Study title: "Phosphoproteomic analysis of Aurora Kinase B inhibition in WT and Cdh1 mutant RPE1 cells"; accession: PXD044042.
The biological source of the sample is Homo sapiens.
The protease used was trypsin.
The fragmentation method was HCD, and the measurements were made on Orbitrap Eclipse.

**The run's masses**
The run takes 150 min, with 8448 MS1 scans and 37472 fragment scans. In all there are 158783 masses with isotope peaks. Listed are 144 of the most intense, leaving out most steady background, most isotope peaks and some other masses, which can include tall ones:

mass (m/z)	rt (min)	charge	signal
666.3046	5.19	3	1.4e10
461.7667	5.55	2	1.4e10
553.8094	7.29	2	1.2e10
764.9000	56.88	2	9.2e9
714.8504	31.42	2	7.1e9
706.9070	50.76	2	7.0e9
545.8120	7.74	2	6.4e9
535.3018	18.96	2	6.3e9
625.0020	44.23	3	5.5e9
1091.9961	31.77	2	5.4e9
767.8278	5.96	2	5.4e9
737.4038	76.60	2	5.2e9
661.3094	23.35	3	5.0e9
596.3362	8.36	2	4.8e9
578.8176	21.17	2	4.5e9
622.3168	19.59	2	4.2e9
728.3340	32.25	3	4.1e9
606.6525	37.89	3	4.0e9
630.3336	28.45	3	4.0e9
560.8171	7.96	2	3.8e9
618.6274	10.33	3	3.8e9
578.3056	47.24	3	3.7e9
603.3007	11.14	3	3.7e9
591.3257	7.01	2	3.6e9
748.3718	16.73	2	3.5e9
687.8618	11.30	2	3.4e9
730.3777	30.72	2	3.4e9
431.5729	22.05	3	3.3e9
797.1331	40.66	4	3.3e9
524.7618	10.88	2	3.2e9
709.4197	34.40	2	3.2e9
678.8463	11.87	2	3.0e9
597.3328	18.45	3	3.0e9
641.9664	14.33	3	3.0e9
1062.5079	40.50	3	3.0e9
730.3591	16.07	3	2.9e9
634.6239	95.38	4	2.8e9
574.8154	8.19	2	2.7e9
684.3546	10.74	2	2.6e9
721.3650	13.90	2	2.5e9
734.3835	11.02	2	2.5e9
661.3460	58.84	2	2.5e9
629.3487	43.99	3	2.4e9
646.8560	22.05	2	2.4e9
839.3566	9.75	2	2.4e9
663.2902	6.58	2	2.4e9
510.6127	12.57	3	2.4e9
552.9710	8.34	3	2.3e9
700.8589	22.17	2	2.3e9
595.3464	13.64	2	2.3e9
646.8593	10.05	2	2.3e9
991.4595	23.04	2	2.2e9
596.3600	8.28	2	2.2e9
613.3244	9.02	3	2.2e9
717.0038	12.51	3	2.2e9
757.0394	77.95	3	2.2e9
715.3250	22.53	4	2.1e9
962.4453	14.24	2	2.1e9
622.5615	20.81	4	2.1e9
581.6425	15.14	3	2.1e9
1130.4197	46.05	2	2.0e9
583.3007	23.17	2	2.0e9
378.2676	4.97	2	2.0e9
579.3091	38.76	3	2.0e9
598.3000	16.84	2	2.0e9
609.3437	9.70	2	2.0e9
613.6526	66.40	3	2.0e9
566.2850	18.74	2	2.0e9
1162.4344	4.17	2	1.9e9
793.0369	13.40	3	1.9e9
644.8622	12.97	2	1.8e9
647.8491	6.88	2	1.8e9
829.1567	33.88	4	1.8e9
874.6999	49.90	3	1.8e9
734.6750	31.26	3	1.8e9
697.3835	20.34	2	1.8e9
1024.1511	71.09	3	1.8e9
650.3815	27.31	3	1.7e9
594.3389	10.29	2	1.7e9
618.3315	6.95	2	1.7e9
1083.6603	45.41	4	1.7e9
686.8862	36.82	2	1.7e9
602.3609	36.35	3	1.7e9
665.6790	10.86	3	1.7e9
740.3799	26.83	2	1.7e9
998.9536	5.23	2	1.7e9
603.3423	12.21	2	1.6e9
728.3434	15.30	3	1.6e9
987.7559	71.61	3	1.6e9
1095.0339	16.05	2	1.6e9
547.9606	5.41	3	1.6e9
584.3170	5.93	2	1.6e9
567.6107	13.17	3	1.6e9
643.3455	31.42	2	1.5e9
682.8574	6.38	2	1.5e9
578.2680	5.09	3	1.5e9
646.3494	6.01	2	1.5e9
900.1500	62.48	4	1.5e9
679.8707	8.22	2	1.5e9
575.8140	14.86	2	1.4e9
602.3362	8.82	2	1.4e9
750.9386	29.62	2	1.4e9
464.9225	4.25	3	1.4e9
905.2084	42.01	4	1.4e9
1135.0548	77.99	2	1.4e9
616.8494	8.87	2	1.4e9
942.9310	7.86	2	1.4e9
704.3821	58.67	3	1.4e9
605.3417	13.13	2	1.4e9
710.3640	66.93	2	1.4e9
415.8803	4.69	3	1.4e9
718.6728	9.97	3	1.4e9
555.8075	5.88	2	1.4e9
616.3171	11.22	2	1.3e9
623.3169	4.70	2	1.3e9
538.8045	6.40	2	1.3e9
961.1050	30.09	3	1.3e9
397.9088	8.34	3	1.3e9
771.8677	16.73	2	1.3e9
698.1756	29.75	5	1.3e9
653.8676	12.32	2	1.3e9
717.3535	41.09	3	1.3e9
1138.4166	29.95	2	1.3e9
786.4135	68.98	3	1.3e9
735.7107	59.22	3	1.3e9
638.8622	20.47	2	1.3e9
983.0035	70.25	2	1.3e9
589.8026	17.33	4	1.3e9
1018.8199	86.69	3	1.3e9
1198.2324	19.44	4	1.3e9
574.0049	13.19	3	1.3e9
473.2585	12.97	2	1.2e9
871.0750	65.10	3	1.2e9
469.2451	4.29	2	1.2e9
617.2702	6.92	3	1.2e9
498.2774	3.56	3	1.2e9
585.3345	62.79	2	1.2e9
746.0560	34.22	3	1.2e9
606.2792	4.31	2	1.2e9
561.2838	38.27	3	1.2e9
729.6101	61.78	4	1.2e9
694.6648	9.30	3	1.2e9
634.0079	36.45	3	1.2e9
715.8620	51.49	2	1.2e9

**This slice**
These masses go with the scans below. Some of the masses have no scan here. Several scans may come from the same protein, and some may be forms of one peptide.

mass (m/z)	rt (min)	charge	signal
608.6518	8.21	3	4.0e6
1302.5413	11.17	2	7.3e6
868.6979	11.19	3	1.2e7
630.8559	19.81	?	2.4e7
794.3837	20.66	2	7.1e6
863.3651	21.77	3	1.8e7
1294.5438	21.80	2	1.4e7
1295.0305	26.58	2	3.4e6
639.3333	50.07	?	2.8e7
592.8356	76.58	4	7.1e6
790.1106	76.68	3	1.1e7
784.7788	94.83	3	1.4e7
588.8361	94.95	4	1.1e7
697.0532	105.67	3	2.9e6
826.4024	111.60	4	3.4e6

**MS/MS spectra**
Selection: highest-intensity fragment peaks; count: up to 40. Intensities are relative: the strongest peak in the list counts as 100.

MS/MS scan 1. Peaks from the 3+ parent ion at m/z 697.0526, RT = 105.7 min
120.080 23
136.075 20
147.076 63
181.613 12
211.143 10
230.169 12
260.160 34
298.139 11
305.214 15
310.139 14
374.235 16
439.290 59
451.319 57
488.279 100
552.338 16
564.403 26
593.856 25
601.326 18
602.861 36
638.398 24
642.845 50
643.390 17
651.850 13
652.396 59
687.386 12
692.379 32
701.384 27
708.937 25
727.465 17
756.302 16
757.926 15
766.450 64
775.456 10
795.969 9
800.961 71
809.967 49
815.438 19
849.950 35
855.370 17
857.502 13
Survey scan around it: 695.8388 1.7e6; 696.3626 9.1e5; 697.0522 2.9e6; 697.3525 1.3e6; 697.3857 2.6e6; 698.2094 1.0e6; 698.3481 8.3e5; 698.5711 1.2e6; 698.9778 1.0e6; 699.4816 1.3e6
Fragment assignments:
y1: 147.076
y2: 260.160
b3 2+: 488.279
b5 2+: 601.326
b6 2+: 651.850
b7 2+: 701.384
b8 2+: 757.926
b9 2+: 815.438
y12-NH3 2+: 800.961
b3-H3PO4 2+: 439.290
b5-H3PO4 2+: 552.338
b6-H3PO4 2+: 602.861
b6-H2O 2+: 642.845
b7-H3PO4 2+: 652.396
b7-H2O 2+: 692.379
b8-H3PO4 2+: 708.937
b9-H3PO4 2+: 766.450
b10-H3PO4 2+: 809.967
b10-H2O 2+: 849.950
cleaved tag: 305.214
Leading candidate: [+304.2071]-S[+79.9663]AK[+304.2071]PETVIDSLLQ - very high, 99%

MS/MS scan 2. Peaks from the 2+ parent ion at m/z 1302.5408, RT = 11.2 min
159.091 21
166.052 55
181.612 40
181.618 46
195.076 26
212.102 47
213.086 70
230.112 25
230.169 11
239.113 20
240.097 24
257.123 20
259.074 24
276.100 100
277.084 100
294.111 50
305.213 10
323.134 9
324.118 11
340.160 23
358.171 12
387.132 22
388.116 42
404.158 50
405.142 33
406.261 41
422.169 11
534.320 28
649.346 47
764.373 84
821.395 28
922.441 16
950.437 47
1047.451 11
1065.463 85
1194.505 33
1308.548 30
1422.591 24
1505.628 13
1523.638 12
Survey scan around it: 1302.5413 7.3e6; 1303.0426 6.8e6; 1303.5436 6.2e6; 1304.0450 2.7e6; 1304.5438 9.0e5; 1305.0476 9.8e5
Fragment assignments:
y1: 166.052
y2: 294.111
y3: 422.169
b1: 406.261
b2: 534.320
b3: 649.346
b4: 764.373
b5: 821.395
b6: 950.437
b7: 1065.463
b8: 1194.505
b9: 1308.548
b10: 1422.591
b11: 1523.638
y2-CH4SO: 230.112
y2-H2O: 276.100
y2-NH3: 277.084
y3-CH4SO: 358.171
y3-H2O: 404.158
y3-NH3: 405.142
b7-H2O: 1047.451
b11-H2O: 1505.628
a6: 922.441
internal-QQ: 257.123
imm W: 159.091
cleaved tag: 305.213
Leading candidate: [+304.2071]-TQDDGEDENNTWNGNSTQQM[+15.9949] - very high, 99%

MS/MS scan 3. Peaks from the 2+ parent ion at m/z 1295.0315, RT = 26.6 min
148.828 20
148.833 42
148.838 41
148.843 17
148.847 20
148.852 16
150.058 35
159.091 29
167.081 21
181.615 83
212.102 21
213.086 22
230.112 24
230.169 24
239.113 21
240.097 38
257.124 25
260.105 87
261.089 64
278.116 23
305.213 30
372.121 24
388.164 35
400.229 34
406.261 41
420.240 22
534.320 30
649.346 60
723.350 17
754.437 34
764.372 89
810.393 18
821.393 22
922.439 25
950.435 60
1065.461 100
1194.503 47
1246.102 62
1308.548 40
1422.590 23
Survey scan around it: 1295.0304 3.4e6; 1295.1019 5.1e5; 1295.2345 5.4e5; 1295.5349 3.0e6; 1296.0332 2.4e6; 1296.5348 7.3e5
Compared with scan 2, this peptide measures about 15.02 Da lighter. Shared peaks include scan 2's b3, b4, b5, b6, b7, b8, b9 and b10.
Fragment assignments:
y1: 150.058
y2: 278.116
b1: 406.261
b2: 534.320
b3: 649.346
b4: 764.372
b5: 821.393
b6: 950.435
b7: 1065.461
b8: 1194.503
b9: 1308.548
b10: 1422.590
y2-H2O: 260.105
y2-NH3: 261.089
y3-H2O: 388.164
a6: 922.439
internal-TQ-H2O: 212.102
internal-TQ: 230.112
internal-QQ: 257.124
imm W: 159.091
cleaved tag: 305.213
Leading candidate: [+304.2071]-TQDDGEDENNTWN[+0.9840]GNSTQQM - moderate, 75%; alternatively [+304.2071]-TQDDGEDENNTWNGN[+0.9840]STQQM - very low, 10%

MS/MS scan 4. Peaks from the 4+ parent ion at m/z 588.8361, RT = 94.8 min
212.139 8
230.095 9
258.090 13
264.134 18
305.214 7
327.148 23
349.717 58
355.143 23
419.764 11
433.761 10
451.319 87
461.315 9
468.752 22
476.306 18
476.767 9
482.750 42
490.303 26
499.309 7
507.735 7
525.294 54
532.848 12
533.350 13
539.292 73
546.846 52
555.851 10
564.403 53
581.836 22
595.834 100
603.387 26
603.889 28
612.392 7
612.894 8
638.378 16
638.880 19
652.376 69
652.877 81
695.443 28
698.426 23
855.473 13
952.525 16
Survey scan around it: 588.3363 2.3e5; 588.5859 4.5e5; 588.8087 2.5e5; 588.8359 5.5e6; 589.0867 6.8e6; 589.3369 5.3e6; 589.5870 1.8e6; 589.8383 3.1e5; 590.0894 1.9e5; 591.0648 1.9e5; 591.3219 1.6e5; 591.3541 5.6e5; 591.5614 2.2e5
Fragment assignments:
y1: 451.319
y2: 564.403
y3: 695.443
y4: 855.473
y5: 952.525
y5 2+: 476.767
y6 2+: 525.294
y7 2+: 581.836
y8 2+: 638.378
b1: 461.315
b6 2+: 482.750
b7 2+: 539.292
b8 2+: 595.834
b9 2+: 652.376
b4-H3PO4: 698.426
b4-H3PO4 2+: 349.717
b6-H3PO4 2+: 433.761
b7-H3PO4 2+: 490.303
b8-H3PO4 2+: 546.846
b9-H3PO4 2+: 603.387
internal-PC[+57.0215]-CO: 230.095
internal-PC[+57.0215]: 258.090
internal-PPC[+57.0215]: 355.143
cleaved tag: 305.214
b9-H3PO4 2+ M+1: 603.889
y8 2+ M+1: 638.880
b9 2+ M+1: 652.877
Leading candidate: [+304.2071]-RPAS[+79.9663]PALLLPPC[+57.0215]MLK[+304.2071] - very high, 99%

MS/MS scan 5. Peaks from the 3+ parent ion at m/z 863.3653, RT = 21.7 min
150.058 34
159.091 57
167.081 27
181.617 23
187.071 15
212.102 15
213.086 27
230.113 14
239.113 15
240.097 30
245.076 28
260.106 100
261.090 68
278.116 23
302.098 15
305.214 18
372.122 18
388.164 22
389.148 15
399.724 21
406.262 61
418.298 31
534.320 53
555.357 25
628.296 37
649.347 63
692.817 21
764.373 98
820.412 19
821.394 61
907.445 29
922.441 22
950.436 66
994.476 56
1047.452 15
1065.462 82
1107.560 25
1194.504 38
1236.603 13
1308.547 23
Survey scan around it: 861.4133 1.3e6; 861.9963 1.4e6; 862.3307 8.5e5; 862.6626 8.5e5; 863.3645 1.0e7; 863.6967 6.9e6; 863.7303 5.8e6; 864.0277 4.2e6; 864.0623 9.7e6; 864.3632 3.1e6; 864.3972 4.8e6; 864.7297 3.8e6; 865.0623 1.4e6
Against scan 2, the neutral mass is about 15.99 Da lighter. Recurring here: that scan's b2, b3, b4, b5, b6, b7, b8 and b9. Shifted by that mass: scan 2's y1 to 150.058, y2 to 278.116.
Fragment assignments:
y1: 150.058
y2: 278.116
b1: 406.262
b2: 534.320
b3: 649.347
b4: 764.373
b5: 821.394
b6: 950.436
b7: 1065.462
b8: 1194.504
b9: 1308.547
y2-H2O: 260.106
y2-NH3: 261.090
y3-H2O: 388.164
y3-NH3: 389.148
b7-H2O: 1047.452
a6: 922.441
internal-GE: 187.071
internal-TQ-H2O: 212.102
internal-TQ: 230.113
internal-ED: 245.076
internal-DGE: 302.098
imm W: 159.091
cleaved tag: 305.214
Leading candidate: [+304.2071]-TQDDGEDENNTWNGNSTQQM - very high, 99%

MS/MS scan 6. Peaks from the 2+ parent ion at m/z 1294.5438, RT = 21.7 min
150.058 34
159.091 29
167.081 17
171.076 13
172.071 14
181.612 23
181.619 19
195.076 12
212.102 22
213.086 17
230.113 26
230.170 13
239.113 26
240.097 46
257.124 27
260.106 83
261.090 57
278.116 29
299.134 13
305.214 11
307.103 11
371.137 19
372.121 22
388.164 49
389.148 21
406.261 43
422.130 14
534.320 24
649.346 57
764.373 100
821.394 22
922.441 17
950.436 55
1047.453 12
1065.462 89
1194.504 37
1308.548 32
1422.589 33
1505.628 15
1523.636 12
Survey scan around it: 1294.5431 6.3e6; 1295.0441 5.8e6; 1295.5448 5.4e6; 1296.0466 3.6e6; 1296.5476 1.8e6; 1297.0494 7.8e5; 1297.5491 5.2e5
Same neutral mass as scan 5, at another charge and at about the same time. Shared peaks include that scan's b4, b5, b6, b7, b8, b9, y1 and y2.
Fragment assignments:
y1: 150.058
y2: 278.116
b1: 406.261
b2: 534.320
b3: 649.346
b4: 764.373
b5: 821.394
b6: 950.436
b7: 1065.462
b8: 1194.504
b9: 1308.548
b10: 1422.589
b11: 1523.636
y2-H2O: 260.106
y2-NH3: 261.090
y3-H2O: 388.164
y3-NH3: 389.148
b7-H2O: 1047.453
b11-H2O: 1505.628
a6: 922.441
internal-NG: 172.071
internal-TQ-H2O: 212.102
internal-TQ: 230.113
internal-QQ: 257.124
imm W: 159.091
cleaved tag: 305.214
Leading candidate: [+304.2071]-TQDDGEDENNTWNGNSTQQM - very high, 99%

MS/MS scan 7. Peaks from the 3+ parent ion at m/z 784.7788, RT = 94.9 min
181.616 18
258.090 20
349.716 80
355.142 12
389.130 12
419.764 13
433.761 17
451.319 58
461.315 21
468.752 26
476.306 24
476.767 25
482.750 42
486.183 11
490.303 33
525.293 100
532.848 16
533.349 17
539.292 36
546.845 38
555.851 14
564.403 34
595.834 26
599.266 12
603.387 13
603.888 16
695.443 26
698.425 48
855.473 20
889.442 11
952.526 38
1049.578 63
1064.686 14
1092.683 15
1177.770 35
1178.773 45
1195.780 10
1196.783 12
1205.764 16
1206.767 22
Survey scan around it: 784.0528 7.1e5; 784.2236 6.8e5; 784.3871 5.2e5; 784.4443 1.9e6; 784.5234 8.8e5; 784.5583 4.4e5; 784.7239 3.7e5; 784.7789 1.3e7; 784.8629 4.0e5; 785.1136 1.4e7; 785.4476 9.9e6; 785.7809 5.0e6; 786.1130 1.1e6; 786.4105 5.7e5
The same neutral mass as scan 4, in a different charge state and at about the same time. Recurring here: scan 4's b8 2+, y1, y2, y3, y4, y5, y5 2+ and y6 2+.
Fragment assignments:
y1: 451.319
y2: 564.403
y3: 695.443
y4: 855.473
y5: 952.526
y5 2+: 476.767
y6: 1049.578
y6 2+: 525.293
b1: 461.315
b6 2+: 482.750
b7 2+: 539.292
b8 2+: 595.834
b4-H3PO4: 698.425
b4-H3PO4 2+: 349.716
b6-H3PO4 2+: 433.761
b7-H3PO4 2+: 490.303
b8-H3PO4: 1092.683
b8-H3PO4 2+: 546.845
b9-H3PO4: 1205.764
b9-H3PO4 2+: 603.387
internal-PC[+57.0215]: 258.090
internal-PPC[+57.0215]: 355.142
internal-PC[+57.0215]M: 389.130
internal-PPC[+57.0215]M: 486.183
internal-PPC[+57.0215]ML: 599.266
b9-H3PO4 2+ M+1: 603.888
b9-H3PO4 M+1: 1206.767
Leading candidate: [+304.2071]-RPAS[+79.9663]PALLLPPC[+57.0215]MLK[+304.2071] - very high, 99%

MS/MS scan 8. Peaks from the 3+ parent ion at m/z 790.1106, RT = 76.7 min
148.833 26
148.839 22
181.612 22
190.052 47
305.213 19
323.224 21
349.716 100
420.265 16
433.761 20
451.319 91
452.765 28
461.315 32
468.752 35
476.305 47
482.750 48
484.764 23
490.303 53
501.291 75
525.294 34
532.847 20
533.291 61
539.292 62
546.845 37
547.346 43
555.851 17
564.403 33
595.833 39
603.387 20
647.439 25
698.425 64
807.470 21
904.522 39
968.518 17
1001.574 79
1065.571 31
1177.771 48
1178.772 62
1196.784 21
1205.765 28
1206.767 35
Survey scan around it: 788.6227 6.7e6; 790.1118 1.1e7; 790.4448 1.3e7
Compared with scan 4, the neutral mass is about 15.99 Da heavier. Shared peaks include that scan's b1, b6 2+, b7 2+, b8 2+, y1 and y2. Moved by the same mass, divided by the ion's charge: that scan's y5 to 968.518, y5 2+ to 484.764, y6 2+ to 533.291.
Fragment assignments:
y1: 451.319
y2: 564.403
y5: 968.518
y5 2+: 484.764
y6: 1065.571
y6 2+: 533.291
b1: 461.315
b6 2+: 482.750
b7 2+: 539.292
b8 2+: 595.833
y3-CH4SO: 647.439
y4-CH4SO: 807.470
y5-CH4SO: 904.522
y5-CH4SO 2+: 452.765
y6-CH4SO: 1001.574
y6-CH4SO 2+: 501.291
b4-H3PO4: 698.425
b4-H3PO4 2+: 349.716
b6-H3PO4 2+: 433.761
b7-H3PO4 2+: 490.303
b8-H3PO4 2+: 546.845
b9-H3PO4: 1205.765
b9-H3PO4 2+: 603.387
cleaved tag: 305.213
b8-H3PO4 2+ M+1: 547.346
b9-H3PO4 M+1: 1206.767
Leading candidate: [+304.2071]-RPAS[+79.9663]PALLLPPC[+57.0215]M[+15.9949]LK[+304.2071] - very high, 99%

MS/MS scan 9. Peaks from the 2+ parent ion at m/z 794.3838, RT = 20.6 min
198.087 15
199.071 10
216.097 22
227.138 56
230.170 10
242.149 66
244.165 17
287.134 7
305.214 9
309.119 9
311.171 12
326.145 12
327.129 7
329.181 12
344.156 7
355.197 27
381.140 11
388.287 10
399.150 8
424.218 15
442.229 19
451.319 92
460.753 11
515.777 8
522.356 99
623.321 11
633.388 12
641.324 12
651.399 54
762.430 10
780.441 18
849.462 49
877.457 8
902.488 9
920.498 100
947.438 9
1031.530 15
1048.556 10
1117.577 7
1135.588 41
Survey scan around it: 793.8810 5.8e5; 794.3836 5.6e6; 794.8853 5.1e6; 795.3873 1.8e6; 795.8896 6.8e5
Fragment assignments:
y1: 451.319
y2: 522.356
y3: 651.399
y4: 780.441
y5: 947.438
b2: 227.138
b3: 355.197
b4: 442.229
b6: 641.324
y3-H2O: 633.388
y4-H2O: 762.430
y5-H3PO4: 849.462
y6-H3PO4: 920.498
y6-H3PO4 2+: 460.753
y7-H3PO4: 1048.556
y8-H3PO4: 1135.588
b4-H2O: 424.218
internal-QS-H2O: 198.087
internal-QS: 216.097
internal-LQ: 242.149
internal-SQA: 287.134
internal-LQS-H2O: 311.171
internal-QSQ-H2O: 326.145
internal-LQS: 329.181
internal-QSQ: 344.156
cleaved tag: 305.214
Leading candidate: [+42.0106]-ALQSQAS[+79.9663]EEAK[+304.2071] - very high, 99%

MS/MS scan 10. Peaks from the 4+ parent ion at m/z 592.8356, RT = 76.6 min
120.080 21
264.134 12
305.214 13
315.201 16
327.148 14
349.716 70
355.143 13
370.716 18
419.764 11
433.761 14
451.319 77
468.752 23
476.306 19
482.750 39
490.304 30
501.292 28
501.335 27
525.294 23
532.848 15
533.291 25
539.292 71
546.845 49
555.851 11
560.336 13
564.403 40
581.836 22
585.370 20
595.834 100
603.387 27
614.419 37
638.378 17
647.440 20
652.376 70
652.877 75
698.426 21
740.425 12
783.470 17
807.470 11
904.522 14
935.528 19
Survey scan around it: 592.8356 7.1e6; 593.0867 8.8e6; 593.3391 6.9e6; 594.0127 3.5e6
Same neutral mass as scan 8, at another charge and at about the same time. Recurring here: scan 8's b6 2+, b7 2+, b8 2+, y1, y2 and y6 2+.
Fragment assignments:
y1: 451.319
y2: 564.403
y6 2+: 533.291
b6 2+: 482.750
b7 2+: 539.292
b8 2+: 595.834
b9 2+: 652.376
y3-CH4SO: 647.440
y4-CH4SO: 807.470
y5-CH4SO: 904.522
y6-CH4SO 2+: 501.292
b4-H3PO4: 698.426
b4-H3PO4 2+: 349.716
b6-H3PO4 2+: 433.761
b7-H3PO4 2+: 490.304
b8-H3PO4 2+: 546.845
b9-H3PO4 2+: 603.387
b11-H2O 2+: 740.425
internal-PPC[+57.0215]: 355.143
cleaved tag: 305.214
b9 2+ M+1: 652.877
Leading candidate: [+304.2071]-RPAS[+79.9663]PALLLPPC[+57.0215]M[+15.9949]LK[+304.2071] - very high, 99%

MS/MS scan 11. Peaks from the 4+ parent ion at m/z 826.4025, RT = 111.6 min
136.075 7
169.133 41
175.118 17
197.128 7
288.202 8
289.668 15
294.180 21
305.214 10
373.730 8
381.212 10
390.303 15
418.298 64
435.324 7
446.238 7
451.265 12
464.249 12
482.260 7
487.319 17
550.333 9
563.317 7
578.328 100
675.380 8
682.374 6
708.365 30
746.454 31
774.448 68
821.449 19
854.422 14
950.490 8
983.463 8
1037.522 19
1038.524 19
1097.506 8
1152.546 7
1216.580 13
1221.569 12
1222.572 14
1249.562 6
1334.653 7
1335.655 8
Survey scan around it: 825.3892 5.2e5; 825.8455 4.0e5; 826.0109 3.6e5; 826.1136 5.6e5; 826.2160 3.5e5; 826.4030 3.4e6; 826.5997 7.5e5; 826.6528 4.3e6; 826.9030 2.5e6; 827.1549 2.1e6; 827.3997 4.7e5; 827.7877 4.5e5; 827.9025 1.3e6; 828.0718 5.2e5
Fragment assignments:
y1: 175.118
y2: 288.202
y3: 451.265
y5: 708.365
y6: 821.449
y7: 950.490
y8: 1037.522
y9: 1152.546
b1: 418.298
b2: 578.328
b3: 675.380
b4: 774.448
y10-H3PO4: 1221.569
y11-H3PO4: 1334.653
a1: 390.303
a2: 550.333
a4: 746.454
internal-PV-CO: 169.133
internal-PV: 197.128
internal-PVP: 294.180
internal-PPVS: 381.212
internal-PPVST: 482.260
imm Y: 136.075
cleaved tag: 305.214
y8 M+1: 1038.524
y10-H3PO4 M+1: 1222.572
y11-H3PO4 M+1: 1335.655
Leading candidate: [+304.2071]-IC[+57.0215]PVPPVSTVTGDENIS[+79.9663]DSEIEQYLR - high, 85%; alternatively [+304.2071]-IC[+57.0215]PVPPVS[+79.9663]TVTGDENISDSEIEQYLR - very low, 10%
The peaks do not settle the modification site.

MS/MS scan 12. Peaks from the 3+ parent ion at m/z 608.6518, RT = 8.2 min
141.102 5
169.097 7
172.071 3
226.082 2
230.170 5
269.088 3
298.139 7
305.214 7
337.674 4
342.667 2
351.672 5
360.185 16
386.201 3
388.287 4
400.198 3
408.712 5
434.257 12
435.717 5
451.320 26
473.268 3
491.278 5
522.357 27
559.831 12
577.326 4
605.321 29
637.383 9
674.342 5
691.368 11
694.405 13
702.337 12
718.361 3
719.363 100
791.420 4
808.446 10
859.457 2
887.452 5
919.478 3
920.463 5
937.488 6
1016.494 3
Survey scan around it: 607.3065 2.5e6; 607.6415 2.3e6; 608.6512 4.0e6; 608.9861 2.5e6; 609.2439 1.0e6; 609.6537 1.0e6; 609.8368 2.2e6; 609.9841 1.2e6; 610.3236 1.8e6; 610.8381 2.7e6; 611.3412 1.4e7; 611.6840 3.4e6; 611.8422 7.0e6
Fragment assignments:
y1: 451.320
y2: 522.357
y3: 637.383
y4: 694.405
y5: 808.446
y6: 937.488
b1: 434.257
b2: 491.278
b3: 605.321
b4: 719.363
b6: 887.452
b7: 1016.494
y5-NH3: 791.420
y6-H2O: 919.478
y6-NH3: 920.463
b2-H2O: 473.268
b4-NH3: 702.337
a3: 577.326
a4: 691.368
a6: 859.457
internal-PA-CO: 141.102
internal-PA: 169.097
internal-GN: 172.071
internal-PAE: 298.139
cleaved tag: 305.214
Leading candidate: [+304.2071]-EGNNPAENGDAK[+304.2071] - very high, 99%

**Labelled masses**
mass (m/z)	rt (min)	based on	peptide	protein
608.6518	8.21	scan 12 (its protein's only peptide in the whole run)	[+304.2071]-EGNNPAENGDAK[+304.2071]	HMGN2 (rests on one peptide)
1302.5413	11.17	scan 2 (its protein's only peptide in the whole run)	[+304.2071]-TQDDGEDENNTWNGNSTQQM[+15.9949]	UBXN4 (rests on one peptide)
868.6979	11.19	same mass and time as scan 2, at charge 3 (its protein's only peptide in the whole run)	[+304.2071]-TQDDGEDENNTWNGNSTQQM[+15.9949]	UBXN4 (rests on one peptide)
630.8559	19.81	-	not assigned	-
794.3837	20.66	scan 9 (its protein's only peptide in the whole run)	[+42.0106]-ALQSQAS[+79.9663]EEAK[+304.2071]	SLC16A2 (rests on one peptide)
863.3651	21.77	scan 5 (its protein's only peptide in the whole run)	[+304.2071]-TQDDGEDENNTWNGNSTQQM	UBXN4 (rests on one peptide)
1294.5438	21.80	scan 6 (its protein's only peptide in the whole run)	[+304.2071]-TQDDGEDENNTWNGNSTQQM	UBXN4 (rests on one peptide)
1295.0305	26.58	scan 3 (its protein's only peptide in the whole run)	[+304.2071]-TQDDGEDENNTWN[+0.9840]GNSTQQM (uncertain)	UBXN4 (rests on one peptide)
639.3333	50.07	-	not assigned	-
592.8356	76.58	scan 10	[+304.2071]-RPAS[+79.9663]PALLLPPC[+57.0215]M[+15.9949]LK[+304.2071]	BRF2
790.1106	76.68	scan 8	[+304.2071]-RPAS[+79.9663]PALLLPPC[+57.0215]M[+15.9949]LK[+304.2071]	BRF2
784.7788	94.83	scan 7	[+304.2071]-RPAS[+79.9663]PALLLPPC[+57.0215]MLK[+304.2071]	BRF2
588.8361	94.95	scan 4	[+304.2071]-RPAS[+79.9663]PALLLPPC[+57.0215]MLK[+304.2071]	BRF2
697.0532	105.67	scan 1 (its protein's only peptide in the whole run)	[+304.2071]-S[+79.9663]AK[+304.2071]PETVIDSLLQ	KIF3A (rests on one peptide)
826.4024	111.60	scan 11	[+304.2071]-IC[+57.0215]PVPPVSTVTGDENIS[+79.9663]DSEIEQYLR (site uncertain)	BRF2

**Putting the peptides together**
- Scans 4, 7, 8, 10 and 11: 2 peptides of Transcription factor IIIB 50 kDa subunit (BRF2, Q9HAW0). These scans cover residues 350-364 and 369-394 of its 419 residues.